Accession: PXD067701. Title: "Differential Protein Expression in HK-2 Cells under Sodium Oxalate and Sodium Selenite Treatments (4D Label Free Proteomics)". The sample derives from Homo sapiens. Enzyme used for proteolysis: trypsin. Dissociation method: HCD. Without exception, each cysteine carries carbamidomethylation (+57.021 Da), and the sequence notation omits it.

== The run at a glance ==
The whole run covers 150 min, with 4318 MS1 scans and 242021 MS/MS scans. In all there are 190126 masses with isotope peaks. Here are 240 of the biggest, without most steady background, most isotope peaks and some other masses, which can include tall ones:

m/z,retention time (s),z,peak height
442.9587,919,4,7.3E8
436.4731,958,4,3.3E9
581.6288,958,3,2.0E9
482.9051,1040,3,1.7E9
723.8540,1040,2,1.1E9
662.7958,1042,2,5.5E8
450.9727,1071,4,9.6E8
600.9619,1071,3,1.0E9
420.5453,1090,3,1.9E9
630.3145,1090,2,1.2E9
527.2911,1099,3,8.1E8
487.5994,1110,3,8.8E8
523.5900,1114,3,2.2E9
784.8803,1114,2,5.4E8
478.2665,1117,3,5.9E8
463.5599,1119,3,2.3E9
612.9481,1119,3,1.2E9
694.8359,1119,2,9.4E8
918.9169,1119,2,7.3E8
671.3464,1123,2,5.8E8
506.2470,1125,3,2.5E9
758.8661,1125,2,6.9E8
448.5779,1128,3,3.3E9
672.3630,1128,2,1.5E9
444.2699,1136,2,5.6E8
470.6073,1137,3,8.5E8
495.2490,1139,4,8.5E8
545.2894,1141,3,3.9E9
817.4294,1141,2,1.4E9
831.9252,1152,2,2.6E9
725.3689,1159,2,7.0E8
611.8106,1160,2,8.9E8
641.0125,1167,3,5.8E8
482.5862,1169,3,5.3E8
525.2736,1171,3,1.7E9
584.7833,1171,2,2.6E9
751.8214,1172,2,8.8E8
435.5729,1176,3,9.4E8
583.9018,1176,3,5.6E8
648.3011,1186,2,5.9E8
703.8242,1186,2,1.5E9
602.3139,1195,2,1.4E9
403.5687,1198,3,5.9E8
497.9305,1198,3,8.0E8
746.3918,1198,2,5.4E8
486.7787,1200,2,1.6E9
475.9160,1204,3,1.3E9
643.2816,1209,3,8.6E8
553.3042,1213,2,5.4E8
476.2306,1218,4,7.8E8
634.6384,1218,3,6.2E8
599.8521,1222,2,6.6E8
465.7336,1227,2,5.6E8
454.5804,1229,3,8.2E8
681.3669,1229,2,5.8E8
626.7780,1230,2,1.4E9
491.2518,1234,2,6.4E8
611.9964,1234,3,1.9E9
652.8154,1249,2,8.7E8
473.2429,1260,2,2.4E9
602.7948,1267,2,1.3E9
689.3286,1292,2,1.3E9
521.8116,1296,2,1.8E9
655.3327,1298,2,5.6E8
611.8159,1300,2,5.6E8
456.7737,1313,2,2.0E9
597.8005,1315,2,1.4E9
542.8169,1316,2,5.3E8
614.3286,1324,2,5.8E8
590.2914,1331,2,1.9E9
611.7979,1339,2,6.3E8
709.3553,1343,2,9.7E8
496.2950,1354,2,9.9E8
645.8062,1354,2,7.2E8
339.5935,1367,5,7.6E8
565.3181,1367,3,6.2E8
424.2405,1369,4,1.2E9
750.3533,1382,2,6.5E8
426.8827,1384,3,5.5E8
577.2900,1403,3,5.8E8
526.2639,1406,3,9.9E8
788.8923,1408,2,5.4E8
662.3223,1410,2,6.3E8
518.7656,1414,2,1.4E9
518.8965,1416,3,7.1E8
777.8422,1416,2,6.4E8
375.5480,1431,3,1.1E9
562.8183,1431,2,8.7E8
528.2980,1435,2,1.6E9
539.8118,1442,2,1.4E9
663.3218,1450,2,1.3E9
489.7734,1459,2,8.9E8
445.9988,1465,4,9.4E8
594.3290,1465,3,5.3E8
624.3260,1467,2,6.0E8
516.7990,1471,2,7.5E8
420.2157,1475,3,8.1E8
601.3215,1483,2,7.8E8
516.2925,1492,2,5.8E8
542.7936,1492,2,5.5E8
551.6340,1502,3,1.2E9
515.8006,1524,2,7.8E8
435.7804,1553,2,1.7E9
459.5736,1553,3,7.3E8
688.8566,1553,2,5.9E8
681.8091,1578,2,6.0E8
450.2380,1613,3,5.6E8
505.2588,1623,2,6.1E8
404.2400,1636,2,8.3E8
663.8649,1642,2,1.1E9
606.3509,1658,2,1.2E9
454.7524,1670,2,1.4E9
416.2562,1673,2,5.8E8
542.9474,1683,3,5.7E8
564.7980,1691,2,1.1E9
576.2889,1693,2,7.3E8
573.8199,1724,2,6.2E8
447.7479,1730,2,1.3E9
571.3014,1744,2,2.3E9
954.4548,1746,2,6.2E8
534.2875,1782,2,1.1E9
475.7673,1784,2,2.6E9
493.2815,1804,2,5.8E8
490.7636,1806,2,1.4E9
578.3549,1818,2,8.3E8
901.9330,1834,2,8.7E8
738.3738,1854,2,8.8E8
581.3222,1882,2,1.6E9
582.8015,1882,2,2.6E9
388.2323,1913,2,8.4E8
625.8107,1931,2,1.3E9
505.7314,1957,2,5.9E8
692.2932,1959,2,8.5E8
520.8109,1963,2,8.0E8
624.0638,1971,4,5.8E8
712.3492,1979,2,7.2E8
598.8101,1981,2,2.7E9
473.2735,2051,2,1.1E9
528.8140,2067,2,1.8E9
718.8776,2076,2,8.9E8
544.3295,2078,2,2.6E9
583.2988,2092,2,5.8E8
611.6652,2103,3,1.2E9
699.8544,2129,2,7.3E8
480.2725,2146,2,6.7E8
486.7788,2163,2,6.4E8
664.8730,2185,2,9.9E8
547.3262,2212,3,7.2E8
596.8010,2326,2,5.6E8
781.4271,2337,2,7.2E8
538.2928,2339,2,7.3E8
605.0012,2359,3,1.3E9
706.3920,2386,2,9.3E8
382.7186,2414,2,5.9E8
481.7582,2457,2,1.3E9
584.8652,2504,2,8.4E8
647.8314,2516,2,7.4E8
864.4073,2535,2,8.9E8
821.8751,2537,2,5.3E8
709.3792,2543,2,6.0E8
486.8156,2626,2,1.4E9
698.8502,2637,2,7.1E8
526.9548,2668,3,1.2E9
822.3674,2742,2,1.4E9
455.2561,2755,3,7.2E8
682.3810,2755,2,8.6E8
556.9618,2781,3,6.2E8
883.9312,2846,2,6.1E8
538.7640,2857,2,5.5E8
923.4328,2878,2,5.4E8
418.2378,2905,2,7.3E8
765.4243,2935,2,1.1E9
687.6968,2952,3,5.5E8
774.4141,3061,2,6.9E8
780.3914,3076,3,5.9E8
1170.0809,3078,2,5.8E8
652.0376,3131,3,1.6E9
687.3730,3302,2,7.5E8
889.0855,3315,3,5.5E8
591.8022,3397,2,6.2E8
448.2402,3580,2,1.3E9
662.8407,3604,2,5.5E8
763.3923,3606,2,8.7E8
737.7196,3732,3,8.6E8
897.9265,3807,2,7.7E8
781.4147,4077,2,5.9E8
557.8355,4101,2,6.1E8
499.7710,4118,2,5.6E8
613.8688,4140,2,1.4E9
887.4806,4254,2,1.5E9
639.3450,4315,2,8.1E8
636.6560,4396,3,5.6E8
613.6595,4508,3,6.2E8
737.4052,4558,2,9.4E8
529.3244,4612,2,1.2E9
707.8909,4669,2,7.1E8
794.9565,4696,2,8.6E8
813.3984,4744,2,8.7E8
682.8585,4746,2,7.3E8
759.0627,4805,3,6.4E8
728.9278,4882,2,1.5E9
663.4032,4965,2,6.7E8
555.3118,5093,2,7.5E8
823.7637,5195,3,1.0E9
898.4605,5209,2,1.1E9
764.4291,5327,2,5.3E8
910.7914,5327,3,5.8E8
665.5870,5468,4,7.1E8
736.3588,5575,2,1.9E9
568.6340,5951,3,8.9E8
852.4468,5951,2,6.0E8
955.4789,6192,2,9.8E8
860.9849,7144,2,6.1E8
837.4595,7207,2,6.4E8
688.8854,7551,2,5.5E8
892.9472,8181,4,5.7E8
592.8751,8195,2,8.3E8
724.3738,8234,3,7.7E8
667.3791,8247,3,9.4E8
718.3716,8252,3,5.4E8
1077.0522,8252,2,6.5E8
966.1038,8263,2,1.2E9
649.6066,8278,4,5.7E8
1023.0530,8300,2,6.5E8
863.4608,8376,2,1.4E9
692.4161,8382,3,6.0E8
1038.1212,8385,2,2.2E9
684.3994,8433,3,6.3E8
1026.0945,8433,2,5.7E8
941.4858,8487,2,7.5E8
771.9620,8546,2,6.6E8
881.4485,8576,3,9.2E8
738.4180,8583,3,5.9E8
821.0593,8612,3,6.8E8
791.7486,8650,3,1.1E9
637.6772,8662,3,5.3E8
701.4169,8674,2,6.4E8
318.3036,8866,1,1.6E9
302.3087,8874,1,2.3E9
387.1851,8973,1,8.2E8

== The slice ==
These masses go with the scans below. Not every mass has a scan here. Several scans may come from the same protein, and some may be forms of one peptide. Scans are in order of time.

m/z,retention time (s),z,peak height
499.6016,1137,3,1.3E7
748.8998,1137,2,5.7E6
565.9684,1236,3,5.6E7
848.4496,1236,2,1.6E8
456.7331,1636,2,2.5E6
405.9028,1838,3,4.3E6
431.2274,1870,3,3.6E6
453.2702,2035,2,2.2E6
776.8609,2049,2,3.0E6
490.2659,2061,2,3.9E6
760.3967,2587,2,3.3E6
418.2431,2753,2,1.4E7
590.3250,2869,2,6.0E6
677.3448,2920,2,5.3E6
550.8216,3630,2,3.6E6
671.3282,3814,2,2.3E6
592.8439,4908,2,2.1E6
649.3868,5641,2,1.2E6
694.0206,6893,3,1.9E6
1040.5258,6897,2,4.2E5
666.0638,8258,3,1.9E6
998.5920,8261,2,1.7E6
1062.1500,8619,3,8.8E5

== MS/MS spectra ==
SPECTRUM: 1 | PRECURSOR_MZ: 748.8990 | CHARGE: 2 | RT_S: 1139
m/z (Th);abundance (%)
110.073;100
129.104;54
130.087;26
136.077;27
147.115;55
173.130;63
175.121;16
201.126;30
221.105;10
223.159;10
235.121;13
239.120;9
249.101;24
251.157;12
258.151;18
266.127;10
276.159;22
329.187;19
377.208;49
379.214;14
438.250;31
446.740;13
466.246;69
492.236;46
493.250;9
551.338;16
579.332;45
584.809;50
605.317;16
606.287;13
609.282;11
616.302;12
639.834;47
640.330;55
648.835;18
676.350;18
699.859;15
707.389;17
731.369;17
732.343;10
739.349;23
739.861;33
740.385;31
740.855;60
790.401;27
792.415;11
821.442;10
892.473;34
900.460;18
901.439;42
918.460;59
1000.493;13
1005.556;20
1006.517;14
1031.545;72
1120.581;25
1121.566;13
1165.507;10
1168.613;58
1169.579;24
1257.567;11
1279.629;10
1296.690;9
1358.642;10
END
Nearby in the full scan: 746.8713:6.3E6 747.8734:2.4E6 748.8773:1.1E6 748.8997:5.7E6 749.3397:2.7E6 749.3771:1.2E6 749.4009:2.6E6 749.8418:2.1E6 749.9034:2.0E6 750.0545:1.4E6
Peak identities: immonium H 110.073, y1-H2O+ 129.104, y1-NH3+ 130.087, y1+ 147.115, a2+ 173.130, b2+ 201.126, y2-H2O+ 258.151, int. QH 266.127, y2+ 276.159, b3+ 329.187, y3+ 377.208, int. IQH 379.214, a4+ 438.250, b8++ 446.740, b4+ 466.246, y4+ 492.236, a5+ 551.338, b5+ 579.332, y10++ 584.809, y5+ 605.317, y11-H2O++ 639.834, y11-NH3++ 640.330, y11++ 648.835, y6+ 676.350, b6+ 707.389, parent-NH3++ 740.385, y7+ 790.401, b7+ 821.442, b8+ 892.473, y8-H2O+ 900.460, y8-NH3+ 901.439, y8+ 918.460, b9+ 1005.556, y9+ 1031.545, b10+ 1120.581, y10+ 1168.613, y11-NH3+ 1279.629, y11+ 1296.690
Candidate peptides:
- SIQHIQNAIDTEK (confidence 0.99)

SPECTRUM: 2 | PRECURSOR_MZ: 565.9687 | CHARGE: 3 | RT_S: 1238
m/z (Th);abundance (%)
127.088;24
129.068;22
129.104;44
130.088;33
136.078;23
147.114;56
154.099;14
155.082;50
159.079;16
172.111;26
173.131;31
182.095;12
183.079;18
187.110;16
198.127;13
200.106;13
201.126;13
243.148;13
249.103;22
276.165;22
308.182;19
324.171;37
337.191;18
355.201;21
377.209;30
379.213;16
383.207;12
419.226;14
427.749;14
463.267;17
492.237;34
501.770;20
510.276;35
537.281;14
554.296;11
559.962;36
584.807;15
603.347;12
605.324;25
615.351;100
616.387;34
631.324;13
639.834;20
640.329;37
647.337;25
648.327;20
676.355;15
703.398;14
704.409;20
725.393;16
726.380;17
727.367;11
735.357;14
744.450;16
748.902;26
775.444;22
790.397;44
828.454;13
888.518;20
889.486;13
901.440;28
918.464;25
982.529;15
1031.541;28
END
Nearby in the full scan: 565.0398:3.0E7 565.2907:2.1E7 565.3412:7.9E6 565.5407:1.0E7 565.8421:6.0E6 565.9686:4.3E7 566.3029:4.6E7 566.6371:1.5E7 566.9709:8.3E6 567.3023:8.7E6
Against scan 1, the neutral mass is about 199.10 Da heavier. Shared peaks include that scan's y3+, y4+, y5+, y6+, y7+, y8+, y9+ and y10++.
Peak identities: y1-H2O+ 129.104, y1-NH3+ 130.088, y1+ 147.114, int. AS 159.079, a2+ 172.111, int. SI-CO 173.131, b2-H2O+ 182.095, b2-NH3+ 183.079, b2+ 200.106, int. SI 201.126, b6-H2O++ 324.171, y3+ 377.209, int. IQH 379.213, y4+ 492.237, b9-H2O++ 501.770, b5-H2O+ 510.276, b10-H2O++ 537.281, parent-H2O+++ 559.962, y10++ 584.807, y5+ 605.324, y11-H2O++ 639.834, y11-NH3++ 640.329, b6-H2O+ 647.337, b6-NH3+ 648.327, y6+ 676.355, y13++ 748.902, y7+ 790.397, y8-NH3+ 901.440, y8+ 918.464, y9+ 1031.541
Candidate peptides:
- QASIQHIQNAIDTEK (confidence 0.99)

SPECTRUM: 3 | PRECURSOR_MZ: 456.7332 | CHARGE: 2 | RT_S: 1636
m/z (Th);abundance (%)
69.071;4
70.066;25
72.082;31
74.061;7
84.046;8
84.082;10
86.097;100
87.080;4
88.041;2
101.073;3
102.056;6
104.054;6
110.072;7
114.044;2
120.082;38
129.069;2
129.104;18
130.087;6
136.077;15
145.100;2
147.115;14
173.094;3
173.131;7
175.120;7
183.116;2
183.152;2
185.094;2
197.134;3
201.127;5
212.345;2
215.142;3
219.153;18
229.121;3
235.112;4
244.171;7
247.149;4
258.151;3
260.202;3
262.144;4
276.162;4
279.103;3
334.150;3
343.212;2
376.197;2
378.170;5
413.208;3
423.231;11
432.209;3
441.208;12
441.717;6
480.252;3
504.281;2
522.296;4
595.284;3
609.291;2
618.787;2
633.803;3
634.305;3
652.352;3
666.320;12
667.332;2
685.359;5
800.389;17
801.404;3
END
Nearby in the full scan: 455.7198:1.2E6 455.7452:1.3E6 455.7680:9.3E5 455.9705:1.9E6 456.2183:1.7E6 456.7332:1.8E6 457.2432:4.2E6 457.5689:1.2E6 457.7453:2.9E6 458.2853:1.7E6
Peak identities: immonium V 72.082, immonium K-NH3 84.082, immonium D 88.041, immonium F 120.082, y1-H2O+ 129.104, y1-NH3+ 130.087, y1+ 147.115, a2+ 219.153, b2+ 247.149, y2+ 262.144, y4+ 480.252, y5+ 595.284, y6+ 666.320
Candidate peptides:
- FVADFADK (confidence 0.80)

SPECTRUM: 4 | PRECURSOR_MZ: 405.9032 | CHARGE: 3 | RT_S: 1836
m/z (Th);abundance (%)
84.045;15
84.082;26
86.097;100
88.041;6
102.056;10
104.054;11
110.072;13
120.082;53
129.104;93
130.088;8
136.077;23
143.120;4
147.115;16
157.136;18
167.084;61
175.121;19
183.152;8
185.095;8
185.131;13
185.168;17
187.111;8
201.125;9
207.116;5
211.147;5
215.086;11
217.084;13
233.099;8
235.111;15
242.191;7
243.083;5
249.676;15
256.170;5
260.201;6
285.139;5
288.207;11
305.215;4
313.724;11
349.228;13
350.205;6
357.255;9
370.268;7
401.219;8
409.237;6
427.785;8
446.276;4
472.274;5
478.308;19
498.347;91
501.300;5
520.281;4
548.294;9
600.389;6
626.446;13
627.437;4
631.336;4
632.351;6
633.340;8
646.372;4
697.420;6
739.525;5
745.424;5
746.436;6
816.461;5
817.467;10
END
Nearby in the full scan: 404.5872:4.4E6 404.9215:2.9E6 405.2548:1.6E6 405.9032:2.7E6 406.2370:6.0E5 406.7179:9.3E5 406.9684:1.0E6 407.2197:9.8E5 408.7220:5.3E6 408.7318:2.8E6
Peak identities: immonium E-H2O 84.045, immonium K-NH3 84.082, immonium L/I 86.097, immonium D 88.041, a1+ 102.056, immonium M 104.054, y1+ 175.121, a2+ 233.099, b2-H2O+ 243.083, y4++ 249.676, y2+ 288.207, y5-NH3++ 305.215, y5++ 313.724, y6++ 370.268, y7++ 427.785, y8++ 478.308, y4+ 498.347, y5+ 626.446, y6+ 739.525
Candidate peptides:
- EMTDIKPILR (confidence 0.99)

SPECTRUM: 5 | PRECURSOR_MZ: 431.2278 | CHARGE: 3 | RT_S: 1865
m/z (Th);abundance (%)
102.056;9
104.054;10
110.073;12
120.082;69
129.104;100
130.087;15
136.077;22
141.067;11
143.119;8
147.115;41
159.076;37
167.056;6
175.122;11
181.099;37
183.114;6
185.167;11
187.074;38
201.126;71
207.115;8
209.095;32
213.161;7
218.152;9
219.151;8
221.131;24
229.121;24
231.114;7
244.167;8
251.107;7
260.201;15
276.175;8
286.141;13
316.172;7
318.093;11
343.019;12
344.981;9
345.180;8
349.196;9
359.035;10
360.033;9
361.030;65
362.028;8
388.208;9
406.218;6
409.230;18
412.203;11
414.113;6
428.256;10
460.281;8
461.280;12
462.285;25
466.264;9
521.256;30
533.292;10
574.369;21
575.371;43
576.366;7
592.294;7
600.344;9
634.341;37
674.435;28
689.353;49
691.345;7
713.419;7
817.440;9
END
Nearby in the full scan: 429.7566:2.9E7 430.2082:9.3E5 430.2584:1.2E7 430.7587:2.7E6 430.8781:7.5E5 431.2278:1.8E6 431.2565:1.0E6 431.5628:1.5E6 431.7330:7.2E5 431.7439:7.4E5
Peak identities: a1+ 102.056, immonium M 104.054, immonium F 120.082, y1-H2O+ 129.104, y1-NH3+ 130.087, y1+ 147.115, b2-H2O+ 209.095, y5++ 345.180, y3-H2O+ 388.208, y3+ 406.218, y6++ 409.230, int. PWQ 412.203, y8++ 533.292, y4+ 592.294, y5+ 689.353, y6+ 817.440
Candidate peptides:
- EPTFKPWQMK (confidence 0.99)

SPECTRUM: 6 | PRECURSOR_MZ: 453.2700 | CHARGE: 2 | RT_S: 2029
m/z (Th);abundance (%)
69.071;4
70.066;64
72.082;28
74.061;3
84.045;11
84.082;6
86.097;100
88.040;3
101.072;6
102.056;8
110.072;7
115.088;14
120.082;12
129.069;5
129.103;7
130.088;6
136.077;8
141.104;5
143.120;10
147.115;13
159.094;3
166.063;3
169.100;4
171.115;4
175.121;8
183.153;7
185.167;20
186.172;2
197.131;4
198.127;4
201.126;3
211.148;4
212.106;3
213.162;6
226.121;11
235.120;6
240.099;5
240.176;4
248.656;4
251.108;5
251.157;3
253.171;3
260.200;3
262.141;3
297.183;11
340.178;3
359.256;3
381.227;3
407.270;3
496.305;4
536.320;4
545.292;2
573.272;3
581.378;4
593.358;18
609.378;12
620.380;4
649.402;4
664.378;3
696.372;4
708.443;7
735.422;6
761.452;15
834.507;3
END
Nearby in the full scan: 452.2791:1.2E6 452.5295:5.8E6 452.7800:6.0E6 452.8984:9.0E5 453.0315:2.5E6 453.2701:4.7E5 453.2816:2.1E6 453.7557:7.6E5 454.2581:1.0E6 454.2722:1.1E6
Peak identities: none
Candidate peptides: unidentified

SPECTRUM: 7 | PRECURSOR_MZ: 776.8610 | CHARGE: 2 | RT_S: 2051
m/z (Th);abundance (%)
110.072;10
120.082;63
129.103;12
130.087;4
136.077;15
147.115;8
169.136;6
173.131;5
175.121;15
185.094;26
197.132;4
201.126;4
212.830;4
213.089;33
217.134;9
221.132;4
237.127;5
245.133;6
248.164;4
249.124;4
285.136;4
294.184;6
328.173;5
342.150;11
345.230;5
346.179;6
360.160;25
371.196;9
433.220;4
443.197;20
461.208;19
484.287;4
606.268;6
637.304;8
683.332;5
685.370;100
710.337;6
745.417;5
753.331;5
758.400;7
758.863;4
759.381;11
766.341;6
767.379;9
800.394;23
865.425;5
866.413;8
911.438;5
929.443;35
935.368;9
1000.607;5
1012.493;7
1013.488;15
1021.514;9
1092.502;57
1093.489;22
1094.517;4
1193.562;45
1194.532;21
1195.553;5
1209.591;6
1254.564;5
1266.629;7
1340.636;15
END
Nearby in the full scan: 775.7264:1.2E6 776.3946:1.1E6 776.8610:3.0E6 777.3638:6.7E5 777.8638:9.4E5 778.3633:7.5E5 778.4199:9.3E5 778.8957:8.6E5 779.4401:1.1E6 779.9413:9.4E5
Peak identities: immonium F 120.082, immonium Y 136.077, y1+ 175.121, a2+ 185.094, b2+ 213.089, int. PF-CO 217.134, int. FT-CO 221.132, int. PF 245.133, int. FT 249.124, b3-H2O+ 342.150, y3+ 345.230, int. PFT 346.179, b3+ 360.160, b4-H2O+ 443.197, b4+ 461.208, b5-H2O+ 606.268, y6+ 685.370, y12-H2O++ 710.337, y7+ 800.394, y8-H2O+ 911.438, y8+ 929.443, y9+ 1092.502, y10+ 1193.562, y11+ 1340.636
Candidate peptides:
- DPFTYEDPNEAVR (confidence 0.99)

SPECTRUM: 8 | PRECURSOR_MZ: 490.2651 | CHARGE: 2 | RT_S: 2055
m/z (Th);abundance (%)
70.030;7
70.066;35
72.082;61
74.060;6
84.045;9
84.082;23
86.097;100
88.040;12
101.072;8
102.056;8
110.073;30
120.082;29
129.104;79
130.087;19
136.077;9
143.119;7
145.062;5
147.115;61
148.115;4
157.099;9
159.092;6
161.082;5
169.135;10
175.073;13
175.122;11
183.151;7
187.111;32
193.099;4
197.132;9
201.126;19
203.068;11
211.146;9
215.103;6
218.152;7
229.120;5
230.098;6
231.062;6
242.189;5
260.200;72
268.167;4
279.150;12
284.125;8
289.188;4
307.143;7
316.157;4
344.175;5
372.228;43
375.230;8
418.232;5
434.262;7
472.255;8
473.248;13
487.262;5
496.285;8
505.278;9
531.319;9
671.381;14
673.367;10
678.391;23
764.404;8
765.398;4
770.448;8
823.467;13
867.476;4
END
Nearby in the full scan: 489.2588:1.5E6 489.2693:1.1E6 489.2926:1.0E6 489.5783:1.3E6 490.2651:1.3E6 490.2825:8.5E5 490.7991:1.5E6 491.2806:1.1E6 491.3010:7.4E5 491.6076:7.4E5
Peak identities: immonium V 72.082, immonium E-H2O 84.045, immonium K-NH3 84.082, immonium L/I 86.097, a1+ 88.040, immonium E 102.056, immonium F 120.082, y1-H2O+ 129.104, y1-NH3+ 130.087, y1+ 147.115, a2+ 175.073, y2-NH3+ 201.126, b2+ 203.068, y2+ 218.152, b3-H2O+ 284.125, y3+ 289.188, y4+ 418.232, y5+ 531.319, y6+ 678.391
Candidate peptides:
- DSVFLEAAK (confidence 0.99)

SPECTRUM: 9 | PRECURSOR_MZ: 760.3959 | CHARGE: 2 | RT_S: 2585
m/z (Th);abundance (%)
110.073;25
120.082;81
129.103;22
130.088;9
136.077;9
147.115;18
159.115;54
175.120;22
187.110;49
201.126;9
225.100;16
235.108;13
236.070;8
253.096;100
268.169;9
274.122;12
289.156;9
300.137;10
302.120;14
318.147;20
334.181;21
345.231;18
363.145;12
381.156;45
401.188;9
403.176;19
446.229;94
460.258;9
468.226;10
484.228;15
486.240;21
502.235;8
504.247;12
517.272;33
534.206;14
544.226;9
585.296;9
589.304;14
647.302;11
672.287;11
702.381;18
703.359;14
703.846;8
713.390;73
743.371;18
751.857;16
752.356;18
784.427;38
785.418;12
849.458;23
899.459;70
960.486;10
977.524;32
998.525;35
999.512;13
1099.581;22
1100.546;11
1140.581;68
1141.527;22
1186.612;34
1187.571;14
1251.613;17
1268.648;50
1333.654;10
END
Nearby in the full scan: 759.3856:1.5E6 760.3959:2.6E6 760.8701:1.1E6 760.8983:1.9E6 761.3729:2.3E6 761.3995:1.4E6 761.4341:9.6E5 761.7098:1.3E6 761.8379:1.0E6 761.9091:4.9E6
Peak identities: immonium F 120.082, y1-H2O+ 129.103, y1-NH3+ 130.088, y1+ 147.115, a2+ 159.115, b2+ 187.110, int. TV 201.126, int. FS 235.108, int. APV 268.169, b3+ 334.181, y4+ 446.229, b5-H2O+ 504.247, y5+ 517.272, y12-NH3++ 585.296, y7+ 713.390, y8+ 784.427, y9+ 899.459, y10+ 998.525, y11+ 1099.581, y12+ 1186.612
Candidate peptides:
- SVFSTVDAPVAPSDK (confidence 0.99)

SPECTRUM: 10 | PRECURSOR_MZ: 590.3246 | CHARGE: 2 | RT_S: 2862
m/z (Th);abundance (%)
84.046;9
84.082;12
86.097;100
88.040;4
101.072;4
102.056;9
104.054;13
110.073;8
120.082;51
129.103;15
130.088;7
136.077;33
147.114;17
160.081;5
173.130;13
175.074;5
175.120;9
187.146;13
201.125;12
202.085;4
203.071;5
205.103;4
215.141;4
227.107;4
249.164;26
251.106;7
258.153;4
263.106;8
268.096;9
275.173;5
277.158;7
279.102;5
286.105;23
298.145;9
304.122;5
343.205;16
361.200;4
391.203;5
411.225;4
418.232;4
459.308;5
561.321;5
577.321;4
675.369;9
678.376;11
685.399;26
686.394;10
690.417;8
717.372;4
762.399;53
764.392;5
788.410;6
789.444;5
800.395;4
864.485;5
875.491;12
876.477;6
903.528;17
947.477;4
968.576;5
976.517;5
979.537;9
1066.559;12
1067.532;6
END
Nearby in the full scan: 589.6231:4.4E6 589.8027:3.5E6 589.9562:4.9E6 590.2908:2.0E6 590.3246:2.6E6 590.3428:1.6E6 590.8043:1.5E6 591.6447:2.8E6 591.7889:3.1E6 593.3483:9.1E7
Compared with scan 8, the neutral mass is about 200.12 Da heavier. The peaks in common include that scan's y1+, y4+ and y6+.
Peak identities: immonium E-H2O 84.046, immonium K-NH3 84.082, immonium L/I 86.097, immonium D 88.040, immonium E 102.056, immonium F 120.082, y1-H2O+ 129.103, y1-NH3+ 130.088, y1+ 147.114, a2+ 173.130, b2+ 201.125, b3-H2O+ 298.145, y4+ 418.232, y6+ 678.376, b7+ 762.399, y8+ 864.485, y10+ 1066.559
Candidate peptides:
- ISDSVFLEAAK (confidence 0.99)

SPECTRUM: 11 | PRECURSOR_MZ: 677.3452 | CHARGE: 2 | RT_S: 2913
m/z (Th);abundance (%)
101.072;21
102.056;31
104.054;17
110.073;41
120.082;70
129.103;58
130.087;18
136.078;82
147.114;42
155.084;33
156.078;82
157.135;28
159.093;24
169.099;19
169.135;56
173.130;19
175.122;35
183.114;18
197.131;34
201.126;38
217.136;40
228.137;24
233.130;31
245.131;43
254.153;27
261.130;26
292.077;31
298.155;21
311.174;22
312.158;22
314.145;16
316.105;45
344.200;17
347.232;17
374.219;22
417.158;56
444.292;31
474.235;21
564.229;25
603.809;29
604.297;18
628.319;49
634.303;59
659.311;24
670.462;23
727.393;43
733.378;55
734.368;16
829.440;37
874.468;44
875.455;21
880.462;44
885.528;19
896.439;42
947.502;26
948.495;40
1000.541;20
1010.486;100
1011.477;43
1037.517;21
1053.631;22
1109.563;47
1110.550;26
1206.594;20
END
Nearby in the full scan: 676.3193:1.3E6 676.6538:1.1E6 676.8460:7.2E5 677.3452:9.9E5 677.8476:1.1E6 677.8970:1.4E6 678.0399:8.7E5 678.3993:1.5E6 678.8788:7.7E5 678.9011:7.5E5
Peak identities: immonium E 102.056, immonium F 120.082, immonium Y 136.078, y1+ 175.122, a2+ 217.136, b2+ 245.131, int. PVN 311.174, b3+ 344.200, y10++ 603.809, y5+ 634.303, y6+ 733.378, y7+ 896.439, y8+ 1010.486, y9+ 1109.563, y10+ 1206.594
Candidate peptides:
- FPVNYVGECIR (confidence 0.99)

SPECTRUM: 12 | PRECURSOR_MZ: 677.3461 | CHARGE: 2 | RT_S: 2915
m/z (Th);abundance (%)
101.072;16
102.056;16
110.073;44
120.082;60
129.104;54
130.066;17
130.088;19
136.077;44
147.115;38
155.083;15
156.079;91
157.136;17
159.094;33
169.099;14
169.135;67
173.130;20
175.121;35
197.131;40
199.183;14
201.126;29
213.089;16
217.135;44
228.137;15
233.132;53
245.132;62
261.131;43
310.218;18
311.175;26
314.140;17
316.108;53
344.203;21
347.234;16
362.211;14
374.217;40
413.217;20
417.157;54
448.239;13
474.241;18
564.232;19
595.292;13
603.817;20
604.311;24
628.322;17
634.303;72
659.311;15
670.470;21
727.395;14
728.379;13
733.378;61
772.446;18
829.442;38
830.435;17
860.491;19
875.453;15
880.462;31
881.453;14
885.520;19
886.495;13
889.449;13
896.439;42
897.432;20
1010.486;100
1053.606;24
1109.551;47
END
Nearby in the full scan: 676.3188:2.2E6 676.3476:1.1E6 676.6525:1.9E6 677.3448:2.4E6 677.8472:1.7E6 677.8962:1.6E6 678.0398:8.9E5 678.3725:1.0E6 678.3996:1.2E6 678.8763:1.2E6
The same precursor as scan 11 and at about the same time. Shared peaks include that scan's b2+, b3+, y1+, y5+, y6+, y7+, y8+ and y9+.
Peak identities: immonium E 102.056, immonium F 120.082, immonium Y 136.077, y1+ 175.121, a2+ 217.135, b2+ 245.132, int. PVN 311.175, b3+ 344.203, y3+ 448.239, int. PVNY 474.241, y10-NH3++ 595.292, y5+ 634.303, y6+ 733.378, y7+ 896.439, y8+ 1010.486, y9+ 1109.551
Candidate peptides:
- FPVNYVGECIR (confidence 0.99)

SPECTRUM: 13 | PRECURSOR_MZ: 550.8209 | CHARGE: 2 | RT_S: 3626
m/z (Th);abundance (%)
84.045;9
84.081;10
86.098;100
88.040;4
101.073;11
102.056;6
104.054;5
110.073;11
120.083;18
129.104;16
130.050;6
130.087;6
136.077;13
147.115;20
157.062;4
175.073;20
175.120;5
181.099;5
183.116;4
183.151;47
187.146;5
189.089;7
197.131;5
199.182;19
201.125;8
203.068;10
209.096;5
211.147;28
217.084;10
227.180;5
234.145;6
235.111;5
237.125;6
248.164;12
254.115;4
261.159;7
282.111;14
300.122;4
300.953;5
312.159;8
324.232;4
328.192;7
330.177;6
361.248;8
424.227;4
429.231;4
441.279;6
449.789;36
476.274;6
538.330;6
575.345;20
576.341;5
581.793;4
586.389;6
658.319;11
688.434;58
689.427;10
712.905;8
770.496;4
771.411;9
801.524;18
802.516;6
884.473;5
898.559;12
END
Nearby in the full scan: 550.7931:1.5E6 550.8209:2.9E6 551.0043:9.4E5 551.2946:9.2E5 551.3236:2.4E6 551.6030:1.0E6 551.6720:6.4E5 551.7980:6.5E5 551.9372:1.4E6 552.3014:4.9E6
Peak identities: immonium K-NH3 84.081, immonium L/I 86.098, a1+ 88.040, y1-H2O+ 129.104, y1-NH3+ 130.087, y1+ 147.115, a2+ 175.073, int. PI-CO 183.151, int. II-CO 199.182, b2+ 203.068, int. PI 211.147, int. II 227.180, y2+ 248.164, b3-H2O+ 282.111, b3+ 300.122, int. PII 324.232, int. IVD 328.192, y3+ 361.248, y8-NH3++ 441.279, y8++ 449.789, y4+ 476.274, int. PIIVD 538.330, y5+ 575.345, y6+ 688.434, y7+ 801.524, y8+ 898.559
Candidate peptides:
- DSPIIVDITK (confidence 0.99)

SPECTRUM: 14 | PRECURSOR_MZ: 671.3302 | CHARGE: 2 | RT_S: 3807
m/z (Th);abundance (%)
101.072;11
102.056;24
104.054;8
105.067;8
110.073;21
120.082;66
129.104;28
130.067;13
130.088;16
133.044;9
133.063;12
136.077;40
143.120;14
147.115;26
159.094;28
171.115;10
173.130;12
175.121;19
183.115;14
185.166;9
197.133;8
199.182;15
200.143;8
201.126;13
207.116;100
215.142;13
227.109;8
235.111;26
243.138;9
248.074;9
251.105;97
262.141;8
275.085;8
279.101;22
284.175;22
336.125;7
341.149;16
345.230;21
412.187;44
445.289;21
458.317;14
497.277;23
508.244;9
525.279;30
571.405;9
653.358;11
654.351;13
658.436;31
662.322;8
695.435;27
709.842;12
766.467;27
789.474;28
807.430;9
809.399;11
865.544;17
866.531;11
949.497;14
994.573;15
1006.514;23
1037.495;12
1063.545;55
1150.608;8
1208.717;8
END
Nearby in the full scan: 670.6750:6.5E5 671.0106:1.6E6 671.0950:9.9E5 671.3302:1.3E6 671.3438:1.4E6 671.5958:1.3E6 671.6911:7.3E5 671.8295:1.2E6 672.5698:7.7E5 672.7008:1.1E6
Peak identities: immonium M 104.054, immonium C(cam) 133.044, immonium Y 136.077, y1+ 175.121, a2+ 251.105, int. GGC 275.085, b2+ 279.101, b3+ 336.125, y3+ 345.230, y4+ 458.317, y5+ 571.405, y6+ 658.436, parent-H2O++ 662.322, y7+ 789.474, y8+ 949.497, y9+ 1006.514, y10+ 1063.545
Candidate peptides:
- DYGGCMSLIAVR (confidence 0.99)

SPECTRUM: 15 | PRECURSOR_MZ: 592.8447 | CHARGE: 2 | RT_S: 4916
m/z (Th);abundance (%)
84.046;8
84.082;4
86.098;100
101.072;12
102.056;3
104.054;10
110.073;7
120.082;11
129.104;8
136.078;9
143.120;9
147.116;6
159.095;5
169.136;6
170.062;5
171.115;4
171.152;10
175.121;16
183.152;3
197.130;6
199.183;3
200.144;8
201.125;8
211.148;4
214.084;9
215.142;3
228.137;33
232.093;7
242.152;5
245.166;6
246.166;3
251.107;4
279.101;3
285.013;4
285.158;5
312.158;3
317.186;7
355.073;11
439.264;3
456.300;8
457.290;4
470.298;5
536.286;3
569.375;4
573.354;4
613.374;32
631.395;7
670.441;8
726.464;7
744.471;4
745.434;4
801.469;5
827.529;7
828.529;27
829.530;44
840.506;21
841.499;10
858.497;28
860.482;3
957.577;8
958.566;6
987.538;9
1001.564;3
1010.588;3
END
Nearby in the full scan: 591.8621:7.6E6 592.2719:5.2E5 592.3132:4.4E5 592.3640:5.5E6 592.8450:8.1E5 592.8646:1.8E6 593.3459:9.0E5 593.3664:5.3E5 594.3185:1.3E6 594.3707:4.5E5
Peak identities: immonium L/I 86.098, y1+ 175.121, b3-H2O+ 214.084, b3+ 232.093, int. GIN 285.158, int. PLLD 439.264, y5+ 613.374, y6+ 726.464, y7+ 840.506, y9+ 1010.588
Candidate peptides:
- SSGINLPLLDR (confidence 0.99)

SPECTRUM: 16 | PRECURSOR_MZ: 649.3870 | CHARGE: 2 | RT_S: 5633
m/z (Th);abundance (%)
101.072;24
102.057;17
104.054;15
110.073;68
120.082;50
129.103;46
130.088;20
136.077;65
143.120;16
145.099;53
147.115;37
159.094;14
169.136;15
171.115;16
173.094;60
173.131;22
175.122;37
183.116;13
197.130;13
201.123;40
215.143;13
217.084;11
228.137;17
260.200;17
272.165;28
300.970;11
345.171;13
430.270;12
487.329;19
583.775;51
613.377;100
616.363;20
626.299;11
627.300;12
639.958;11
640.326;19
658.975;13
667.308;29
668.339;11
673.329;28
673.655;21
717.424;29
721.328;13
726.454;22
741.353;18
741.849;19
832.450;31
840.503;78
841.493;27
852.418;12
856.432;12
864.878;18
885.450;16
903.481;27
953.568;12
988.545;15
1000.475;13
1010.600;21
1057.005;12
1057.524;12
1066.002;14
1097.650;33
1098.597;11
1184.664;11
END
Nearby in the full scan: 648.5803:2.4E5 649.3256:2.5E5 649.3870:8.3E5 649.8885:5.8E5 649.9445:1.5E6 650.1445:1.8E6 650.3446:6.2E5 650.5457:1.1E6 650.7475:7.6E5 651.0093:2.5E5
Compared with scan 15, this peptide measures about 113.08 Da heavier. Recurring here: scan 15's y1+, y5+, y6+, y7+ and y9+. Shifted by that mass: that scan's b3+ to 345.171 (b4+ here).
Peak identities: a2+ 173.131, y1+ 175.122, b2-H2O+ 183.116, b2+ 201.123, b4+ 345.171, y5+ 613.377, y6+ 726.454, y7+ 840.503, y8+ 953.568, y9+ 1010.600, y10+ 1097.650, y11+ 1184.664
Candidate peptides:
- LSSGINLPLLDR (confidence 0.99)

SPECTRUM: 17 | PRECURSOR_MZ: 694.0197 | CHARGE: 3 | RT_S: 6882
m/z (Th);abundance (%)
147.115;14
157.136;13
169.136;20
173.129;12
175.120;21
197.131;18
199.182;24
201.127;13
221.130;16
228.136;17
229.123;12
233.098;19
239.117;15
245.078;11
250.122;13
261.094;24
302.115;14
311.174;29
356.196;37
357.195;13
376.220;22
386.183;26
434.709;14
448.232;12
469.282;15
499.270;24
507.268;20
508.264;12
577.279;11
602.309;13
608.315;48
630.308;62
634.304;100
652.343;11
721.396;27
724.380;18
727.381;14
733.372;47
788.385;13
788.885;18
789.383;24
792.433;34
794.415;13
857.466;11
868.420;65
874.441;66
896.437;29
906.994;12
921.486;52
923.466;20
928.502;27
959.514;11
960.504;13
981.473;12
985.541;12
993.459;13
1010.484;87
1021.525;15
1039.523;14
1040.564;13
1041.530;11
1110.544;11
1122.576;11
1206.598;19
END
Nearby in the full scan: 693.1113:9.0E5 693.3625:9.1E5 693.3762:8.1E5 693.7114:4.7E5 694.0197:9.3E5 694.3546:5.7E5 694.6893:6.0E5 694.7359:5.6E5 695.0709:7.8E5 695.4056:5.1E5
Compared with scan 12, the neutral mass is about 726.36 Da heavier. Recurring here: that scan's y1+, y3+, y5+, y6+, y7+ and y8+.
Peak identities: y1+ 175.120, b2+ 239.117, int. PVN 311.174, b3+ 386.183, y3+ 448.232, b4+ 499.270, y4+ 577.279, b5+ 630.308, y5+ 634.304, y6+ 733.372, b7+ 874.441, y7+ 896.437, y16-NH3++ 981.473, y8-NH3+ 993.459, y8+ 1010.484, y10+ 1206.598
Candidate peptides:
- THFLMPFPVNYVGECIR (confidence 0.99)

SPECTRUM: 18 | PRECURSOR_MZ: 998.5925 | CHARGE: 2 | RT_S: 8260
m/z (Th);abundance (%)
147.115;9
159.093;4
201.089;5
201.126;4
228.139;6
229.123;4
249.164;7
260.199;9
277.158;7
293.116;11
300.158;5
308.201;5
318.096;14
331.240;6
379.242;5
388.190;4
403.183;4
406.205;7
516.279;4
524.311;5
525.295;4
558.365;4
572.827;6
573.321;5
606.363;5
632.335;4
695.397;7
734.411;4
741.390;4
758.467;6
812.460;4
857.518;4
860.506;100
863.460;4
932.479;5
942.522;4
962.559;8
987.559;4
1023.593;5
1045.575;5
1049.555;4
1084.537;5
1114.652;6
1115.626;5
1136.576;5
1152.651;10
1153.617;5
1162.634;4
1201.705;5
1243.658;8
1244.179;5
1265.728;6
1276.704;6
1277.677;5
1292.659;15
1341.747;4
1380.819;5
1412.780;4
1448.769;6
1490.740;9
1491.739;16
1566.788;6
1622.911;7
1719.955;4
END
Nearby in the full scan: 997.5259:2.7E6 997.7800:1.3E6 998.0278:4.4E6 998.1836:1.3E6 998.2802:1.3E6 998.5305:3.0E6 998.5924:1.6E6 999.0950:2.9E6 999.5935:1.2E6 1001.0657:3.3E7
Peak identities: y1+ 147.115, a2+ 249.164, y2+ 260.199, b2+ 277.158, int. PPL 308.201, y3+ 331.240, y5+ 558.365, int. PPLANI 606.363, y7+ 758.467, y16++ 860.506, y10+ 1114.652, y12+ 1341.747, b16-NH3+ 1719.955
Candidate peptides:
- LYPPLANIQEVSINIAIK (confidence 0.90)

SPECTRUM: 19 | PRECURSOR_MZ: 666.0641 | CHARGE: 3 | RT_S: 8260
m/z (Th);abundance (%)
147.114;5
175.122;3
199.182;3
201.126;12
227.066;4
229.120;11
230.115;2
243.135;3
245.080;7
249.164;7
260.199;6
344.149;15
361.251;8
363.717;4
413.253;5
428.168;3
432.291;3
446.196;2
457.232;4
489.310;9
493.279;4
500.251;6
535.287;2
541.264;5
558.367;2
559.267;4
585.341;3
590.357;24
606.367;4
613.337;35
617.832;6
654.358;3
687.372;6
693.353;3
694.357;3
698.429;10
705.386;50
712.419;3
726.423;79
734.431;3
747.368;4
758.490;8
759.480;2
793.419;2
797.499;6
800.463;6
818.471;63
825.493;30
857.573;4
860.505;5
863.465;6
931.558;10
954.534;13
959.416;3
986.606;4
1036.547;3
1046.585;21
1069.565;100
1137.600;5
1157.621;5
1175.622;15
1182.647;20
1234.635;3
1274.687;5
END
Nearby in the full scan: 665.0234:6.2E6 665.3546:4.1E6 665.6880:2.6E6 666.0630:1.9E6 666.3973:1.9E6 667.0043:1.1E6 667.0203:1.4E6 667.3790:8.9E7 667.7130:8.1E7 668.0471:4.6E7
Same neutral mass as scan 18, in a different charge state and at about the same time. Recurring here: that scan's y1+, y2+, y5+ and y16++.
Peak identities: y1+ 147.114, a2+ 249.164, y2+ 260.199, y5+ 558.367, y7+ 758.490, y16++ 860.505, y9+ 986.606
Candidate peptides:
- LYPPLANIQEVSINIAIK (confidence 0.90)

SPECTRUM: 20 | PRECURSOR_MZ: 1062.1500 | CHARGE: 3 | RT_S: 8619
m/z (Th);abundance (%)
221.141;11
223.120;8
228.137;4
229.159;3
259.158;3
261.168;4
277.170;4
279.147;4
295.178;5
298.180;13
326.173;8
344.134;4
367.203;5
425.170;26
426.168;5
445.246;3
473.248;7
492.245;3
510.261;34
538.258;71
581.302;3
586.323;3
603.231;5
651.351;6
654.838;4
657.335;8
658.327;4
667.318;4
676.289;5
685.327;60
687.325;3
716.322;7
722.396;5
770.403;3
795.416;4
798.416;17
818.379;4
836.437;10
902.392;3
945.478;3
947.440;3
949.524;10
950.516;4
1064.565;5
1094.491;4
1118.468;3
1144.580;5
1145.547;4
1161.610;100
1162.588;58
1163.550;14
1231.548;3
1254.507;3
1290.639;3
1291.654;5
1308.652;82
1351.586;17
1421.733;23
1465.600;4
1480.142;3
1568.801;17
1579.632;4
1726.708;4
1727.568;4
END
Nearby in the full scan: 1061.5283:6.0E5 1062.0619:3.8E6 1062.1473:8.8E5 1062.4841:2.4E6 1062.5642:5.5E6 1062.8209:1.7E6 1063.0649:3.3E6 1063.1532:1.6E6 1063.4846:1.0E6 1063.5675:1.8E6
Peak identities: b2+ 228.137, y10++ 676.289, y6+ 818.379, y8+ 1094.491, y9+ 1254.507, y10+ 1351.586, y11+ 1465.600, y12+ 1579.632, y13+ 1726.708
Candidate peptides:
- NLPDMMQLWSEIFNNPCFEEEEHFK (confidence 0.90)

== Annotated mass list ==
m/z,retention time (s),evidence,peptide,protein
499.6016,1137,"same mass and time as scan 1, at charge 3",SIQHIQNAIDTEK,ATP5PB
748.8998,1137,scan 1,SIQHIQNAIDTEK,ATP5PB
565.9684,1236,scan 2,QASIQHIQNAIDTEK,ATP5PB
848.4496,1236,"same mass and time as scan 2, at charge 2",QASIQHIQNAIDTEK,ATP5PB
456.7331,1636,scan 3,FVADFADK (uncertain),"ATP5PB, if the peptide is right"
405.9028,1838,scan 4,EMTDIKPILR,PITRM1
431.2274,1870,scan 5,EPTFKPWQMK,PITRM1
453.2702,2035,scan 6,no label,-
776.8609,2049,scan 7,DPFTYEDPNEAVR,EPHB2 (or a close relative)
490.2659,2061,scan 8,DSVFLEAAK,ME2
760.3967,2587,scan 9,SVFSTVDAPVAPSDK,PITRM1
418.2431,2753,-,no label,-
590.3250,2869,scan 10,ISDSVFLEAAK,ME2
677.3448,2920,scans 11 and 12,FPVNYVGECIR,PITRM1
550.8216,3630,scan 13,DSPIIVDITK,GBA1
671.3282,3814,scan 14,DYGGCMSLIAVR,EPHB2
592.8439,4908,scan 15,SSGINLPLLDR,EPHB2
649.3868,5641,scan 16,LSSGINLPLLDR,EPHB2
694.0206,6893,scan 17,THFLMPFPVNYVGECIR,PITRM1
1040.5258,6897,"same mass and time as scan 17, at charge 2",THFLMPFPVNYVGECIR,PITRM1
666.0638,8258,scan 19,LYPPLANIQEVSINIAIK,ME2
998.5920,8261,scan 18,LYPPLANIQEVSINIAIK,ME2
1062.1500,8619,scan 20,NLPDMMQLWSEIFNNPCFEEEEHFK,PITRM1

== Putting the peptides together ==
- Scans 1 and 2: 2 peptides of ATP synthase peripheral stalk subunit b, mitochondrial (ATP5PB, P24539). These scans cover residues 140-154 of its 256 residues. Scan 3 may belong here too.
- Scans 4, 5, 9, 11, 12, 17 and 20: 6 peptides of Presequence protease, mitochondrial (PITRM1, Q5JRX3). These scans cover residues 676-700, 754-763, 845-871 and 958-972 of its 1037 residues.
- Scans 7, 14, 15 and 16: 4 peptides of Ephrin type-B receptor 2 (EPHB2, P29323). These scans cover residues 180-191, 598-610 and 896-907 of its 1055 residues. 1 of the peptides could also come from a close relative.
- Scans 8, 10, 18 and 19: 3 peptides of NAD-dependent malic enzyme, mitochondrial (ME2, P23368). These scans cover residues 486-496 and 512-529 of its 584 residues.